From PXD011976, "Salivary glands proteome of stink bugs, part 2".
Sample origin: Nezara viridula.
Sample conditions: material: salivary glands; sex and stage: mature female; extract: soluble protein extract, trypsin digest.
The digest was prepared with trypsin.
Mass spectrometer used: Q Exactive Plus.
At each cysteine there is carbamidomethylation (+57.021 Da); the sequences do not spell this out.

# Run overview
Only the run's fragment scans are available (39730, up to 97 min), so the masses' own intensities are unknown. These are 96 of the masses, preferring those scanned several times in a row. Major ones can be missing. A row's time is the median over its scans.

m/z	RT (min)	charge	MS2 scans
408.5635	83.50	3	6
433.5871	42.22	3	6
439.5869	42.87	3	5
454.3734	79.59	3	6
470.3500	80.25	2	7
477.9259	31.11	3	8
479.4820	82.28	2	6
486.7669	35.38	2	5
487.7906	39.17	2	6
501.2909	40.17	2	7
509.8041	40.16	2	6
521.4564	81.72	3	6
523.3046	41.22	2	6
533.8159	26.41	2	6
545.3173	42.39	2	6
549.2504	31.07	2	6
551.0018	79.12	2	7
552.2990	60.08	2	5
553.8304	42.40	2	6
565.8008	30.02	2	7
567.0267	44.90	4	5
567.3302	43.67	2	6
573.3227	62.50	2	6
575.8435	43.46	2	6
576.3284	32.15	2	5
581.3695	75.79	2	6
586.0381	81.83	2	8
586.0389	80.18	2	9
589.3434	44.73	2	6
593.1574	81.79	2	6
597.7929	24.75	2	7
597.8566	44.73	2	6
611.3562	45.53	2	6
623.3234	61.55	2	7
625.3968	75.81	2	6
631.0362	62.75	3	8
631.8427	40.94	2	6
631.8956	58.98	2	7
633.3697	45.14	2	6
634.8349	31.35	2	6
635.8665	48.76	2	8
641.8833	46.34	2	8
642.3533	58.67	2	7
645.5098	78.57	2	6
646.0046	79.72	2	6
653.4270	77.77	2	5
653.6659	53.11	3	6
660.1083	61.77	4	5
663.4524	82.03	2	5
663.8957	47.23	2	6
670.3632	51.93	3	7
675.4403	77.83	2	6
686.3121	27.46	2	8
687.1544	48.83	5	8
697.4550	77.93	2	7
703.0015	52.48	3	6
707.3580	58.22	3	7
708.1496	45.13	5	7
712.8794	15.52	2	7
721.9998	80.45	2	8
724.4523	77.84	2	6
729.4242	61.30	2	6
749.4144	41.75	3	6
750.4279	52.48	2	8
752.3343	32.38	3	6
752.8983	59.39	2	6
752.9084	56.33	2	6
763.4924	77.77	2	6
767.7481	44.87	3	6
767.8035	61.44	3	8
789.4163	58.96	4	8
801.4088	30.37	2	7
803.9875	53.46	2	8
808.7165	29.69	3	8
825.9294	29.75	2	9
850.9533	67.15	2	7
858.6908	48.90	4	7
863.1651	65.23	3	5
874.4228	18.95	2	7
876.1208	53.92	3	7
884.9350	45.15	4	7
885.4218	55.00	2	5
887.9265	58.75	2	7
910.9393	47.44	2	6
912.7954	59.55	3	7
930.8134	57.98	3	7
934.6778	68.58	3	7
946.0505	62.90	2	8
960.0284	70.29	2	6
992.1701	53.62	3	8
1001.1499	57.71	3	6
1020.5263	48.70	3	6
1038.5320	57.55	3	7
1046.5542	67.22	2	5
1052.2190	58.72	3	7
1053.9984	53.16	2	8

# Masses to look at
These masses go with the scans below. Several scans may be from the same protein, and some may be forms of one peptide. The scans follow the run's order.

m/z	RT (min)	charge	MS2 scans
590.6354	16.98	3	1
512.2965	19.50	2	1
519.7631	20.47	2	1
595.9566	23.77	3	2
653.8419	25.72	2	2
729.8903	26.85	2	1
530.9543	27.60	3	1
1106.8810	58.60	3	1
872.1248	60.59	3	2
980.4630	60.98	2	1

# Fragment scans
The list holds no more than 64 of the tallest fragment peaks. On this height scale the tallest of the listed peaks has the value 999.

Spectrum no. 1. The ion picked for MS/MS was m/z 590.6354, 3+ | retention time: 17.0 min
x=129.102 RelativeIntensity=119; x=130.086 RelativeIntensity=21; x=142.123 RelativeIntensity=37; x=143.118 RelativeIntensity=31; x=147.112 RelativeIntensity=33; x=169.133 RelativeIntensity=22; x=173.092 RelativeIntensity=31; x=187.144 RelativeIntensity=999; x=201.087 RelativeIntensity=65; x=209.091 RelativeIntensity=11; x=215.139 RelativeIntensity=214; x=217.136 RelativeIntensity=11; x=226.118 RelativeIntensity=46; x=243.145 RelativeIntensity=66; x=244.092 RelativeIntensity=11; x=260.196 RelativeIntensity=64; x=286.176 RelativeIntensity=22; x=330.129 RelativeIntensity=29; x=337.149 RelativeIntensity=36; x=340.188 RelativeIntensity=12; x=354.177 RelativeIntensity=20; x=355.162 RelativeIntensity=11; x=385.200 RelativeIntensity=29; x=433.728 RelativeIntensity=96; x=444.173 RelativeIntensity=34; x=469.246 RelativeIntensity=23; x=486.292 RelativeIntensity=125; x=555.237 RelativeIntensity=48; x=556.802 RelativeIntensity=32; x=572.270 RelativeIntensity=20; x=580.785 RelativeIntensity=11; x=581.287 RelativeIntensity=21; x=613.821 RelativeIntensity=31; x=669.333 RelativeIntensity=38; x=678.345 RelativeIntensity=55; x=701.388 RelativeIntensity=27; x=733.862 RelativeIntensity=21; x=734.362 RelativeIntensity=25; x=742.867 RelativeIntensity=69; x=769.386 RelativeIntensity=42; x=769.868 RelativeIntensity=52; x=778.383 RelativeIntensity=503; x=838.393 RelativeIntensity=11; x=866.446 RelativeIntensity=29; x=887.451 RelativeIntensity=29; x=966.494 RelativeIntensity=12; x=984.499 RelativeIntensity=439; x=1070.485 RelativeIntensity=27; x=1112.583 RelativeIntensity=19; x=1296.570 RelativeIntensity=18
What each peak is: y1 = 147.112 | y2 = 260.196 | y4 = 486.292 | y6 = 701.388 | y8 = 887.451 | y9 = 984.499 | y10 = 1112.583 | y10^2+ = 556.802 | y11^2+ = 613.821 | y12^2+ = 678.345 | y13^2+ = 742.867 | y14^2+ = 778.383 | b2 = 215.139 | b3 = 286.176 | y1-H2O = 129.102 | y1-NH3 = 130.086 | y9-H2O = 966.494 | y12-H2O^2+ = 669.333 | y13-H2O^2+ = 733.862 | y13-NH3^2+ = 734.362 | y14-NH3^2+ = 769.868 | a2 = 187.144 | internal AE-CO = 173.092 | internal AE = 201.087 | internal QP = 226.118 | internal NK = 243.145 | internal EN = 244.092 | internal AEE = 330.129 | internal QPE-H2O = 337.149 | internal PEL = 340.188 | internal QPE = 355.162 | internal AEEN = 444.173
Candidate sequences:
- TIAEENKPGESQPELK [confident]
Protein: Succinate dehydrogenase [ubiquinone] flavoprotein subunit, mitochondrial (NEZAVI_LOCUS15166, A0A9P0HTJ2)

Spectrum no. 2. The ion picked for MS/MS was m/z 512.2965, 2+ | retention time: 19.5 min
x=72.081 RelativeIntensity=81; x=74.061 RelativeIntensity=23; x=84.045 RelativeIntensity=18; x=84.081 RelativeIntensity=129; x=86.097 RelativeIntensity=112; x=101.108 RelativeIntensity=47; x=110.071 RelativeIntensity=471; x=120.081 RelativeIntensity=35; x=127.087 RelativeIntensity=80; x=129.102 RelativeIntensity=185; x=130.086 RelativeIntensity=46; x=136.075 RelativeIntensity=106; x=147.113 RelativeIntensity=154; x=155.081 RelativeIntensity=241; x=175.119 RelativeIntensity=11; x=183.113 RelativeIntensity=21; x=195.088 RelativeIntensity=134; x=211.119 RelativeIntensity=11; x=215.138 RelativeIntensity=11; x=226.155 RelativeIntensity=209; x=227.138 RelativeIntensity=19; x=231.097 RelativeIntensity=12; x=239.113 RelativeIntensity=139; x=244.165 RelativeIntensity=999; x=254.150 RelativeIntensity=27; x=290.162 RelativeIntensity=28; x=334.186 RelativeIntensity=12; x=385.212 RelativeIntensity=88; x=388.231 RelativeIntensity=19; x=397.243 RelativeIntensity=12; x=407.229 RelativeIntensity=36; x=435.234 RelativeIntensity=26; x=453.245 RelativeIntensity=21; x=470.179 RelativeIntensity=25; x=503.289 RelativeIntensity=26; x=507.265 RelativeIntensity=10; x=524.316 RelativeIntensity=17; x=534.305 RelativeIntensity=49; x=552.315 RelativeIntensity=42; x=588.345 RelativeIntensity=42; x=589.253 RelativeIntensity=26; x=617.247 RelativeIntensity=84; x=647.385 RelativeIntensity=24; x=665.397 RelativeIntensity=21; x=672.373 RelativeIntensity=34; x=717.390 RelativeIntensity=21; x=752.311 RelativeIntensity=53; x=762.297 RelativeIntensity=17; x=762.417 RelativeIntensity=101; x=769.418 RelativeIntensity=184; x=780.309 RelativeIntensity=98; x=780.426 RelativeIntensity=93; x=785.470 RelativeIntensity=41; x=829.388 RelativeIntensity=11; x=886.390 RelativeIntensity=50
What each peak is: y1 = 147.113 | y2 = 244.165 | y7 = 785.470 | b2 = 239.113 | b4 = 453.245 | b5 = 552.315 | b6 = 665.397 | b7 = 780.426 | y1-H2O = 129.102 | y1-NH3 = 130.086 | y2-H2O = 226.155 | y2-NH3 = 227.138 | b3-H2O = 334.186 | b4-H2O = 435.234 | b5-H2O = 534.305 | b6-H2O = 647.385 | b7-H2O = 762.417 | a2 = 211.119 | a5 = 524.316 | parent-H2O^2+ = 503.289 | internal TL = 215.138 | imm(V) = 72.081 | imm(T) = 74.061 | imm(K-NH3) = 84.081 | imm(L/I) = 86.097 | imm(K) = 101.108 | imm(H) = 110.071
Candidate sequences:
- HTLTVIDPK [confident]
Protein: Succinate dehydrogenase [ubiquinone] flavoprotein subunit, mitochondrial (NEZAVI_LOCUS15166, A0A9P0HTJ2)
Apparently also in the isolation window: HGSMGFYPK/2 at m/z 512.24, with b2 = 195.088 | y3 = 407.229 | b5 = 470.179 | b6 = 617.247 | b7 = 780.309 | y7 = 829.388

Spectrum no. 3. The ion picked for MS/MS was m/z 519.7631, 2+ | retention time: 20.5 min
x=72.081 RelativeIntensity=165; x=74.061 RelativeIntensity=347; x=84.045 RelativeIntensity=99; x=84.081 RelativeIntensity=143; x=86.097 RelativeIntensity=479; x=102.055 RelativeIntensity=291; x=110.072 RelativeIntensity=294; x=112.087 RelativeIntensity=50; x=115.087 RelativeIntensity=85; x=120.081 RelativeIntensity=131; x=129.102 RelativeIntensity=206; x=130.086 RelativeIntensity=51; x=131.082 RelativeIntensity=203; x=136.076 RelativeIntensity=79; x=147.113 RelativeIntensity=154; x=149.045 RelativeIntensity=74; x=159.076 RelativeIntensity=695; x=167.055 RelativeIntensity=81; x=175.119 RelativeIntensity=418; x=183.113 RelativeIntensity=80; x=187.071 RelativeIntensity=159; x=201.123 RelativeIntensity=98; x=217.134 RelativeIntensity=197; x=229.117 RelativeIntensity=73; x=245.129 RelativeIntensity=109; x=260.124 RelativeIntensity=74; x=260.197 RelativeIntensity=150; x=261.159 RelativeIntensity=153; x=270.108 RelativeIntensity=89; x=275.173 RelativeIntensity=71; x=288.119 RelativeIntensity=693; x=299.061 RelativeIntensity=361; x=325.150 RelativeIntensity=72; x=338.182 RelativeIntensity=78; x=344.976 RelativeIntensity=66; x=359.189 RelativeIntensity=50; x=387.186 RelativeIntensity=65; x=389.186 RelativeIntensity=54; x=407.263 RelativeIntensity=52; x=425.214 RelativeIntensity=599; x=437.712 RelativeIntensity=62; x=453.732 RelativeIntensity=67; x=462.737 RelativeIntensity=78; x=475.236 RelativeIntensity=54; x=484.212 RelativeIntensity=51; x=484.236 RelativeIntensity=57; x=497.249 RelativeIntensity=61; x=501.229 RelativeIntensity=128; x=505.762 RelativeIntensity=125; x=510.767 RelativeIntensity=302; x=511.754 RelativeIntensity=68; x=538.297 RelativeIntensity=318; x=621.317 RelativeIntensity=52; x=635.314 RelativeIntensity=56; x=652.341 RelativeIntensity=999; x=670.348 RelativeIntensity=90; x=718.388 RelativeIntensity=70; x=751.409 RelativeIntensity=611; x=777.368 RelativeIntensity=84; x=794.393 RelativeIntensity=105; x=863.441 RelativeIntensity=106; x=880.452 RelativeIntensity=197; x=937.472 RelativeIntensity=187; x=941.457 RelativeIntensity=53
What each peak is: y1 = 175.119 | y2 = 338.182 | y3 = 425.214 | y4 = 538.297 | y5 = 652.341 | y6 = 751.409 | y7 = 880.452 | y8 = 937.472 | b2 = 159.076 | b3 = 288.119 | b4 = 387.186 | b5 = 501.229 | y5-NH3 = 635.314 | b3-H2O = 270.108 | a1 = 74.061 | a2 = 131.082 | a3 = 260.124 | a4 = 359.189 | internal IS-H2O = 183.113 | internal GE = 187.071 | internal IS = 201.123 | internal EV = 229.117 | imm(V) = 72.081 | imm(E-H2O) = 84.045 | imm(L/I) = 86.097 | imm(E) = 102.055 | imm(R-NH3) = 112.087 | imm(Y) = 136.076
Candidate sequences:
- TGEVNISYR [confident]
Protein: Succinate dehydrogenase [ubiquinone] flavoprotein subunit, mitochondrial (NEZAVI_LOCUS15166, A0A9P0HTJ2)

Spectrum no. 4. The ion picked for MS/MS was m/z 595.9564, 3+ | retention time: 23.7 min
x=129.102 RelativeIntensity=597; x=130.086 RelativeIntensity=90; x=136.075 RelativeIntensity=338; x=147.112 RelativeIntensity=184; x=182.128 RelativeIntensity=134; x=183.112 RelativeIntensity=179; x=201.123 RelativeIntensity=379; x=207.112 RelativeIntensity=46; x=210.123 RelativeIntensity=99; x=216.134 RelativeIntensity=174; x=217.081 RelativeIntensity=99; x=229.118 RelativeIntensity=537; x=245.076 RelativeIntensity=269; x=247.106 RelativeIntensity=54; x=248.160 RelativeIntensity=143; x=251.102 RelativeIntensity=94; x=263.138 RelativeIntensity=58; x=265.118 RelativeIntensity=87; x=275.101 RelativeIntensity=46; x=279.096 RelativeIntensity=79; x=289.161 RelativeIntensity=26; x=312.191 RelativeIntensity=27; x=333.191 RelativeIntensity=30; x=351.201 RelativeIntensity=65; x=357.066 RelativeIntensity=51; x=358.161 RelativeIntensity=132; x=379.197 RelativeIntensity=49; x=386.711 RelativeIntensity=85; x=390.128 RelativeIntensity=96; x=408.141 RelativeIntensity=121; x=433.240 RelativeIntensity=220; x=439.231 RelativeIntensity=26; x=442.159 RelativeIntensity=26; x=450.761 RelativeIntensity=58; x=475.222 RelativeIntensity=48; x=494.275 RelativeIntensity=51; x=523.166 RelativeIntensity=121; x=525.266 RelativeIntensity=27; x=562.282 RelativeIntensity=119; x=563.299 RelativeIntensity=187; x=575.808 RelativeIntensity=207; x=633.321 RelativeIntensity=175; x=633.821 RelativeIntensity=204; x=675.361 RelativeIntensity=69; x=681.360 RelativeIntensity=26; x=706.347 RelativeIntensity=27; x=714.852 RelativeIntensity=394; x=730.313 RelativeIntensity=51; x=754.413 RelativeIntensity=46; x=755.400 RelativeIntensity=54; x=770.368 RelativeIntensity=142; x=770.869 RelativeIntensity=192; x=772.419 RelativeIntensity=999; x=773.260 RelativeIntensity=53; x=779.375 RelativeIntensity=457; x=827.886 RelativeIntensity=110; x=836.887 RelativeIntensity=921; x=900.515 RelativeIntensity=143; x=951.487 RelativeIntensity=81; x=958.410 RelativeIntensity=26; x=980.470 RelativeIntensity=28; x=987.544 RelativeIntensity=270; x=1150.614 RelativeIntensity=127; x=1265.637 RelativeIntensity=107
What each peak is: y1 = 147.112 | y2 = 248.160 | y4 = 433.240 | y5 = 562.282 | y6 = 675.361 | y7 = 772.419 | y7^2+ = 386.711 | y8 = 900.515 | y8^2+ = 450.761 | y9 = 987.544 | y9^2+ = 494.275 | y10 = 1150.614 | y10^2+ = 575.808 | y11 = 1265.637 | y11^2+ = 633.321 | y12^2+ = 714.852 | y13^2+ = 779.375 | y14^2+ = 836.887 | b2 = 229.118 | b3 = 358.161 | y1-H2O = 129.102 | y1-NH3 = 130.086 | y7-H2O = 754.413 | y13-H2O^2+ = 770.368 | y14-H2O^2+ = 827.886 | a2 = 201.123 | internal SK = 216.134 | internal DE-CO = 217.081 | internal DE = 245.076 | internal YS = 251.102 | internal YD = 279.096 | internal YSK = 379.197 | internal DEY-H2O = 390.128 | internal DEY = 408.141 | internal YDY = 442.159 | internal DEYD = 523.166 | internal PLEGQ = 525.266 | imm(Y) = 136.075 | y11^2+ M+1 = 633.821 | y13-H2O^2+ M+1 = 770.869
Candidate sequences:
- IDEYDYSKPLEGQTK [confident]
Protein: Succinate dehydrogenase [ubiquinone] flavoprotein subunit, mitochondrial (NEZAVI_LOCUS15166, A0A9P0HTJ2)

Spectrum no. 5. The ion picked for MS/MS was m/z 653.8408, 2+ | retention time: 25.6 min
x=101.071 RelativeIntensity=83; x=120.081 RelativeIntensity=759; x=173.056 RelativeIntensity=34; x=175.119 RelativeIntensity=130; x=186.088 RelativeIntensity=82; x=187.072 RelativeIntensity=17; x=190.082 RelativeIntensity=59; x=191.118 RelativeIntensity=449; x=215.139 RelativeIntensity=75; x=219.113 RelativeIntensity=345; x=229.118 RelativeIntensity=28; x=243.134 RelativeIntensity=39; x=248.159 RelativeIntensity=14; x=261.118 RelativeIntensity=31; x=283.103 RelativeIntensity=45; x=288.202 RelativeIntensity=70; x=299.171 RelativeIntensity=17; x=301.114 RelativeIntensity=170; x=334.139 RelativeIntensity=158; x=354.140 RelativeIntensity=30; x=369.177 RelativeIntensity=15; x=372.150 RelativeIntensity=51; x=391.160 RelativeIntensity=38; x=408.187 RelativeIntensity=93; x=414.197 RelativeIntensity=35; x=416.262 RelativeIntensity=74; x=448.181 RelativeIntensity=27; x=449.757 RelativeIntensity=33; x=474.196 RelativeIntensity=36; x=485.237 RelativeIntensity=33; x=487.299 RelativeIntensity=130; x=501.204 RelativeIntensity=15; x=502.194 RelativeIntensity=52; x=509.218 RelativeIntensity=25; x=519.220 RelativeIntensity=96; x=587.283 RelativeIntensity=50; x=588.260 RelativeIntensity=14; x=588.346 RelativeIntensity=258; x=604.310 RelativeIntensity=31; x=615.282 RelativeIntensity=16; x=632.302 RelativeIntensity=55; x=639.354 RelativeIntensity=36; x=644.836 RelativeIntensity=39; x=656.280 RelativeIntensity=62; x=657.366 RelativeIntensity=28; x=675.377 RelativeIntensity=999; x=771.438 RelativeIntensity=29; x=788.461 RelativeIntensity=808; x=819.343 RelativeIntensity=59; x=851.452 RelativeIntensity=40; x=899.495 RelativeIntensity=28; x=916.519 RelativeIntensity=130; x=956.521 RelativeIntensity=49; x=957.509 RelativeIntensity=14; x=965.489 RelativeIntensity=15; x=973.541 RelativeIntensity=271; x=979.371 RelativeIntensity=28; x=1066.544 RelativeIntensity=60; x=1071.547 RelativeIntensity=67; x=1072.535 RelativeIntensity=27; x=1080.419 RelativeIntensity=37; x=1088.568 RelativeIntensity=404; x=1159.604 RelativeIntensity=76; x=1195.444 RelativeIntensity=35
What each peak is: y1 = 175.119 | y2 = 288.202 | y3 = 416.262 | y4 = 487.299 | y5 = 588.346 | y6 = 675.377 | y7 = 788.461 | y8 = 916.519 | y9 = 973.541 | y10 = 1088.568 | y11 = 1159.604 | b2 = 219.113 | b3 = 334.139 | b4 = 391.160 | b5 = 519.220 | b6 = 632.302 | y6-H2O = 657.366 | y7-NH3 = 771.438 | y8-NH3 = 899.495 | y8-H2O^2+ = 449.757 | y9-NH3 = 956.521 | y10-NH3 = 1071.547 | b5-H2O = 501.204 | b5-NH3 = 502.194 | b6-NH3 = 615.282 | a2 = 191.118 | a6 = 604.310 | parent-H2O^2+ = 644.836 | internal DG = 173.056 | internal GQ = 186.088 | internal AD = 187.072 | internal GQL = 299.171 | internal DGQ = 301.114 | internal ADGQ = 372.150 | internal DGQL = 414.197 | imm(Q) = 101.071 | imm(F) = 120.081
Candidate sequences:
- FADGQLSTAQIR [confident]
Protein: Succinate dehydrogenase [ubiquinone] flavoprotein subunit, mitochondrial (NEZAVI_LOCUS15166, A0A9P0HTJ2)

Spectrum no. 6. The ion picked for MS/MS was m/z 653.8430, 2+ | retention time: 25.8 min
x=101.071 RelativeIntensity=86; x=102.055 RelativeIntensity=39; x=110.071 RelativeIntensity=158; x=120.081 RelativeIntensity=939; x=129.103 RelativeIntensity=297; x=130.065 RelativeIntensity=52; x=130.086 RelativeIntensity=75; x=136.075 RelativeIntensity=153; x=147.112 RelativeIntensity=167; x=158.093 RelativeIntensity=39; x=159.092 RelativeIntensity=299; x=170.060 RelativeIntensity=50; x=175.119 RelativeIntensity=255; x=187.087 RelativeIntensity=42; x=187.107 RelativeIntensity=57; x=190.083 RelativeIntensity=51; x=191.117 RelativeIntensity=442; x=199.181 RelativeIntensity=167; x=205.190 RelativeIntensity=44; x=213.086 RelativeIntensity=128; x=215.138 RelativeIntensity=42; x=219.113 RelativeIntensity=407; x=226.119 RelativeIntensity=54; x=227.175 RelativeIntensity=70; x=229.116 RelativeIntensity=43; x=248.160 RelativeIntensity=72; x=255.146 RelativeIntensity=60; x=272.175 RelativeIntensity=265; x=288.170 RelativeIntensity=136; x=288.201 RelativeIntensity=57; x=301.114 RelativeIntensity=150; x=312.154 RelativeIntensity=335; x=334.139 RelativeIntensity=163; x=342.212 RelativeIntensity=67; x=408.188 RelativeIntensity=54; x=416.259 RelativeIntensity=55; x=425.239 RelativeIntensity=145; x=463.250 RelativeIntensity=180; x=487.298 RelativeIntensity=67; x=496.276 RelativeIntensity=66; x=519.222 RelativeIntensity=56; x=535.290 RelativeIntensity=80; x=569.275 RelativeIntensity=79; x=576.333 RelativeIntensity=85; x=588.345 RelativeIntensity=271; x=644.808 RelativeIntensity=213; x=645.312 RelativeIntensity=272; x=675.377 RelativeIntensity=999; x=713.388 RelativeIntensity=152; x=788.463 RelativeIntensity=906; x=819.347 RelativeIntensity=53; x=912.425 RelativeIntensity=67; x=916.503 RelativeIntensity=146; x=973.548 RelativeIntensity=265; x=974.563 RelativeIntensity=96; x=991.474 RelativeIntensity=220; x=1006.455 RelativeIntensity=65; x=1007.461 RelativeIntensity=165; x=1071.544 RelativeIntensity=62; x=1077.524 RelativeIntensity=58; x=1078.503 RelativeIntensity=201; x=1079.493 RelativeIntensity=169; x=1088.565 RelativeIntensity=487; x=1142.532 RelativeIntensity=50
Same precursor as scan 5 and at about the same time. The peaks in common include that scan's y3, y4, y5, y6, y7, y8, y9 and y10.
What each peak is: y1 = 175.119 | y2 = 288.201 | y3 = 416.259 | y4 = 487.298 | y5 = 588.345 | y6 = 675.377 | y7 = 788.463 | y8 = 916.503 | y9 = 973.548 | y10 = 1088.565 | b2 = 219.113 | b3 = 334.139 | b5 = 519.222 | y1-NH3 = 158.093 | y10-NH3 = 1071.544 | a2 = 191.117 | internal DGQ = 301.114 | imm(Q) = 101.071 | imm(F) = 120.081
Candidate sequences:
- FADGQLSTAQIR [confident]
Protein: Succinate dehydrogenase [ubiquinone] flavoprotein subunit, mitochondrial (NEZAVI_LOCUS15166, A0A9P0HTJ2)

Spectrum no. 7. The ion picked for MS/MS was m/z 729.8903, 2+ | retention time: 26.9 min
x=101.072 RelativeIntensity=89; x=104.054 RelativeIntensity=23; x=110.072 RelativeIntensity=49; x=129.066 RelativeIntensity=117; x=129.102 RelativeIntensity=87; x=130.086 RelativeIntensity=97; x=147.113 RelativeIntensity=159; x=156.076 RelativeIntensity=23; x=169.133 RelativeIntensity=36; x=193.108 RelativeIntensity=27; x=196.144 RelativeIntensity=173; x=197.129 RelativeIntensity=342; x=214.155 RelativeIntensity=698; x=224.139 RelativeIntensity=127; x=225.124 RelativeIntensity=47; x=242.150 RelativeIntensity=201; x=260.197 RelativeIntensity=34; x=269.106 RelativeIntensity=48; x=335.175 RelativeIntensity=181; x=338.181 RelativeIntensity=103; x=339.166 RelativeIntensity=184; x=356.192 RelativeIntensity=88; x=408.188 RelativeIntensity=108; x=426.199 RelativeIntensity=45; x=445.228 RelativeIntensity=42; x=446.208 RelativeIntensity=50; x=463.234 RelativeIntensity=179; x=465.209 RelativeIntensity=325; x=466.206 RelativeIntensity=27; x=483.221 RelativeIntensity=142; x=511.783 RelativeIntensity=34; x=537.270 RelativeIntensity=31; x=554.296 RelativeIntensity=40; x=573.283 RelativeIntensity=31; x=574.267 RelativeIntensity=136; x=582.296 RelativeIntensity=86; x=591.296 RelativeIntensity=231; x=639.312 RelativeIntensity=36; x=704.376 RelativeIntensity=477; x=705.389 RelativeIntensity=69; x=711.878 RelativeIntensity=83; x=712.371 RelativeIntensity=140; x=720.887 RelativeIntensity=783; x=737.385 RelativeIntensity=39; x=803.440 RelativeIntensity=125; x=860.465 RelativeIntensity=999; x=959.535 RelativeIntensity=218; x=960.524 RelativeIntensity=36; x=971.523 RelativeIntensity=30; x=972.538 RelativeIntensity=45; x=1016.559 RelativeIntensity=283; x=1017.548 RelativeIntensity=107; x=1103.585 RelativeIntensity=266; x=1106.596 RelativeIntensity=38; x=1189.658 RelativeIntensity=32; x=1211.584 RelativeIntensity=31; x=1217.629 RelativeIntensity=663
What each peak is: no assignments
Candidate sequences: unknown

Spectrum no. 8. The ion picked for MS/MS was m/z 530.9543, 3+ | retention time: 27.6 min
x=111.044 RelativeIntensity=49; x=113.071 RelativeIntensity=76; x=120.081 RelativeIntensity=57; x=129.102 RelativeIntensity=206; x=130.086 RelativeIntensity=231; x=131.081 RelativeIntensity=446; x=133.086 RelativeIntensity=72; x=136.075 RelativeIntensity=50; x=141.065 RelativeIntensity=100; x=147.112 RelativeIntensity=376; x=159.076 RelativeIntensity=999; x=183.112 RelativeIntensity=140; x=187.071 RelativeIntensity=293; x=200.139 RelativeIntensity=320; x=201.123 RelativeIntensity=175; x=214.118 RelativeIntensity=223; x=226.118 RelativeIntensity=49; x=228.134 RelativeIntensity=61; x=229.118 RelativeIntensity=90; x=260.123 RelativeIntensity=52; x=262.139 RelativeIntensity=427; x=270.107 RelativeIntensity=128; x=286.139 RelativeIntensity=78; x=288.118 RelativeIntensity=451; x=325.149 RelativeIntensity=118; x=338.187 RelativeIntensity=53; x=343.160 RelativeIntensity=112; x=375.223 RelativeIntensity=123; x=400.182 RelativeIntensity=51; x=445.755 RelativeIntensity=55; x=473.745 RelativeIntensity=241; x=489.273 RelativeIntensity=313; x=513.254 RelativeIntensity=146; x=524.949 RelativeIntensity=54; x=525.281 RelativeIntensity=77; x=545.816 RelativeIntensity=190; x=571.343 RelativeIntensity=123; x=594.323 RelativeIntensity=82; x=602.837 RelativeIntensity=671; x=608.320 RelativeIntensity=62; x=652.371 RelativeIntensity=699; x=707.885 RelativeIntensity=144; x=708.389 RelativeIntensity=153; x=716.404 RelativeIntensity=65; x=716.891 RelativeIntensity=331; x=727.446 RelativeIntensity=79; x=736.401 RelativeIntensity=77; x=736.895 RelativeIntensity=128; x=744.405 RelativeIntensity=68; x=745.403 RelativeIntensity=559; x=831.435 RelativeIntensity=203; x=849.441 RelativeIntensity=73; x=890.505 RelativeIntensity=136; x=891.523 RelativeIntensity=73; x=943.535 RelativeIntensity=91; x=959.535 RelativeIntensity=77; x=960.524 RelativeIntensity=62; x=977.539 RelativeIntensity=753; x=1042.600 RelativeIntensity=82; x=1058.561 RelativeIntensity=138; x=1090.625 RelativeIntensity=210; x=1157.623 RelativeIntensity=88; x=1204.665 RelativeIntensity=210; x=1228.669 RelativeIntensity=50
Compared with scan 3, this peptide measures about 552.33 Da heavier. The peaks in common include scan 3's b2 and b3. Shifted by that mass: that scan's y1 to 727.446 (y6 here), y2 to 890.505 (y7 here), y3 to 977.539 (y8 here), y4 to 1090.625 (y9 here), y5 to 1204.665 (y10 here).
What each peak is: y1 = 147.112 | y2 = 262.139 | y3 = 375.223 | y5 = 571.343 | y6 = 727.446 | y7 = 890.505 | y7^2+ = 445.755 | y8 = 977.539 | y8^2+ = 489.273 | y9 = 1090.625 | y9^2+ = 545.816 | y10 = 1204.665 | y10^2+ = 602.837 | y11^2+ = 652.371 | y12^2+ = 716.891 | y13^2+ = 745.403 | b2 = 159.076 | b3 = 288.118 | y1-H2O = 129.102 | y1-NH3 = 130.086 | y8-H2O = 959.535 | y10-NH3^2+ = 594.323 | y12-H2O^2+ = 707.885 | y13-H2O^2+ = 736.401 | y13-NH3^2+ = 736.895 | b2-H2O = 141.065 | b3-H2O = 270.107 | a2 = 131.081 | a3 = 260.123 | parent-H2O^3+ = 524.949 | parent-NH3^3+ = 525.281 | internal IS-H2O = 183.112 | internal GE = 187.071 | internal NI-CO = 200.139 | internal IS = 201.123 | internal VN = 214.118 | internal NI = 228.134 | internal EV = 229.118 | internal GEV = 286.139 | internal EVN-H2O = 325.149 | internal EVN = 343.160 | internal GEVN = 400.182 | imm(Y) = 136.075 | y12-H2O^2+ M+1 = 708.389
Candidate sequences:
- TGEVNISYRPVIDK [confident]
Protein: Succinate dehydrogenase [ubiquinone] flavoprotein subunit, mitochondrial (NEZAVI_LOCUS15166, A0A9P0HTJ2)

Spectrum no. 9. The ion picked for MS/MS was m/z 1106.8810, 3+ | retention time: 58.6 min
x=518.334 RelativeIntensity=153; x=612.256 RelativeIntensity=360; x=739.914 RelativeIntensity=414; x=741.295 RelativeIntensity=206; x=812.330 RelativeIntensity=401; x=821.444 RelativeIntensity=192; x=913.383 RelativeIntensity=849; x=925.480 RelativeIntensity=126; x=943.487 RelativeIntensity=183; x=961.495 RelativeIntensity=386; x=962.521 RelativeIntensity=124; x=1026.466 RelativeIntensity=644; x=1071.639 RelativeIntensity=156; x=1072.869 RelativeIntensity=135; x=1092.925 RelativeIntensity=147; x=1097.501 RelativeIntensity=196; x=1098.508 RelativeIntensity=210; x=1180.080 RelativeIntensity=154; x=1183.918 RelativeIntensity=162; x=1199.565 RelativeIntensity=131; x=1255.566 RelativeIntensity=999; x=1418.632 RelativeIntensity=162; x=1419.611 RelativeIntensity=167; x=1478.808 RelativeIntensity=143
What each peak is: y4 = 612.256 | y5 = 741.295 | y6 = 812.330 | y7 = 913.383 | y8 = 1026.466 | y9 = 1097.501 | y11 = 1255.566 | y12 = 1418.632 | b10 = 961.495 | b15 = 1478.808 | b10-H2O = 943.487 | internal PPPLL = 518.334 | y9 M+1 = 1098.508
Candidate sequences:
- IAGFSPSLSTPPPLLYASTYGTAITAECYNR [probable]
Protein: Uncharacterized protein (NEZAVI_LOCUS5331, A0A9P0EEF4)

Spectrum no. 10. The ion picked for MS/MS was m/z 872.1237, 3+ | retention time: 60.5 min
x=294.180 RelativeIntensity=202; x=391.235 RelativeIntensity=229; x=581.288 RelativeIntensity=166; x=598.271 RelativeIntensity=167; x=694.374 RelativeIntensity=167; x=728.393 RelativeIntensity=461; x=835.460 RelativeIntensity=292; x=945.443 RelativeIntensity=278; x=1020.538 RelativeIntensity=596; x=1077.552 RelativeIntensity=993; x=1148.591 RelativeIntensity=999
What each peak is: y2 = 294.180 | y5 = 581.288 | y6 = 694.374 | y9 = 1020.538 | y10 = 1077.552 | y11 = 1148.591 | y16^2+ = 835.460 | b6 = 598.271 | b9 = 945.443
Candidate sequences:
- GCPPSVSLFPPLTIAGPQTLSAEFK [probable]
Protein: Uncharacterized protein (NEZAVI_LOCUS5331, A0A9P0EEF4)

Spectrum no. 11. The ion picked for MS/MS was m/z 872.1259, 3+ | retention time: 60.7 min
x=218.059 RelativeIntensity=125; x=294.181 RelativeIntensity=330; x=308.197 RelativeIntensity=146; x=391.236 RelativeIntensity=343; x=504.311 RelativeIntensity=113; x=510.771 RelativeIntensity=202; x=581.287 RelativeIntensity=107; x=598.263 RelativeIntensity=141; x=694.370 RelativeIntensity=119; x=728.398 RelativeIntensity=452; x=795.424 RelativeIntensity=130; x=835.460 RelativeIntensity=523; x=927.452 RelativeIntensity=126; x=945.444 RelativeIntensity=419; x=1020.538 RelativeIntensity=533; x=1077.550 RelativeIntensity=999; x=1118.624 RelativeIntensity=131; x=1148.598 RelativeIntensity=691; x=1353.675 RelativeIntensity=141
The same precursor as scan 10 and at about the same time. Recurring here: scan 10's b9, y2, y5, y6, y9, y10, y11 and y16^2+.
What each peak is: y2 = 294.181 | y5 = 581.287 | y6 = 694.370 | y7 = 795.424 | y9 = 1020.538 | y9^2+ = 510.771 | y10 = 1077.550 | y11 = 1148.598 | y16^2+ = 835.460 | b2 = 218.059 | b6 = 598.263 | b9 = 945.444 | b13 = 1353.675 | b9-H2O = 927.452 | internal PPL = 308.197
Candidate sequences:
- GCPPSVSLFPPLTIAGPQTLSAEFK [probable]
Protein: Uncharacterized protein (NEZAVI_LOCUS5331, A0A9P0EEF4)

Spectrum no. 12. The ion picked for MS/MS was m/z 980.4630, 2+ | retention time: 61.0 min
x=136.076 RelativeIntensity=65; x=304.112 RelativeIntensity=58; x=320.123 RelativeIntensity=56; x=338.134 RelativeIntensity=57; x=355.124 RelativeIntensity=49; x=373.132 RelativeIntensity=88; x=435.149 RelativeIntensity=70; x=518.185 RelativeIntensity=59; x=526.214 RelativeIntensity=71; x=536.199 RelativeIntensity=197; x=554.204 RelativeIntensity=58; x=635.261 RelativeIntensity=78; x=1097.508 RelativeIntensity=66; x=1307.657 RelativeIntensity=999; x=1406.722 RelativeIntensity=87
What each peak is: y9 = 1097.508 | y11 = 1307.657 | y12 = 1406.722 | b3 = 304.112 | b5 = 554.204 | b4-H2O = 373.132 | b5-H2O = 536.199 | b6-H2O = 635.261 | a5 = 526.214 | internal SSY-H2O = 320.123 | internal SSY = 338.134 | imm(Y) = 136.076
Candidate sequences:
- TDSSYVPISDMFDLLEK [probable]
Protein: tRNA/rRNA methyltransferase SpoU type domain-containing protein (NEZAVI_LOCUS6751, A0A9P0H7G8)

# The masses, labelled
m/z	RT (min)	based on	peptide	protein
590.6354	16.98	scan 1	TIAEENKPGESQPELK	Succinate dehydrogenase [ubiquinone] flavoprotein subunit, mitochondrial (A0A9P0HTJ2)
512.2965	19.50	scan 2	HTLTVIDPK	Succinate dehydrogenase [ubiquinone] flavoprotein subunit, mitochondrial (A0A9P0HTJ2)
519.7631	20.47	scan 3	TGEVNISYR	Succinate dehydrogenase [ubiquinone] flavoprotein subunit, mitochondrial (A0A9P0HTJ2)
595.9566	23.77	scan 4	IDEYDYSKPLEGQTK	Succinate dehydrogenase [ubiquinone] flavoprotein subunit, mitochondrial (A0A9P0HTJ2)
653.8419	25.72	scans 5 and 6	FADGQLSTAQIR	Succinate dehydrogenase [ubiquinone] flavoprotein subunit, mitochondrial (A0A9P0HTJ2)
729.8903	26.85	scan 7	unassigned	-
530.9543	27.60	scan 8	TGEVNISYRPVIDK	Succinate dehydrogenase [ubiquinone] flavoprotein subunit, mitochondrial (A0A9P0HTJ2)
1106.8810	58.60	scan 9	IAGFSPSLSTPPPLLYASTYGTAITAECYNR	Uncharacterized protein (A0A9P0EEF4)
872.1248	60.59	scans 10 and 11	GCPPSVSLFPPLTIAGPQTLSAEFK	Uncharacterized protein (A0A9P0EEF4)
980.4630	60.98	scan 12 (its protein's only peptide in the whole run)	TDSSYVPISDMFDLLEK	tRNA/rRNA methyltransferase SpoU type domain-containing protein (A0A9P0H7G8) (rests on one peptide)

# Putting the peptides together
- Scans 1, 2, 3, 4, 5, 6 and 8: 6 peptides of Succinate dehydrogenase [ubiquinone] flavoprotein subunit, mitochondrial (NEZAVI_LOCUS15166, A0A9P0HTJ2). These scans cover residues 466-481, 497-508, 597-611 and 621-643 of its 660 residues.
- Scans 9, 10 and 11: 2 peptides of Uncharacterized protein (NEZAVI_LOCUS5331, A0A9P0EEF4). These scans cover residues 15-45 and 473-497 of its 658 residues.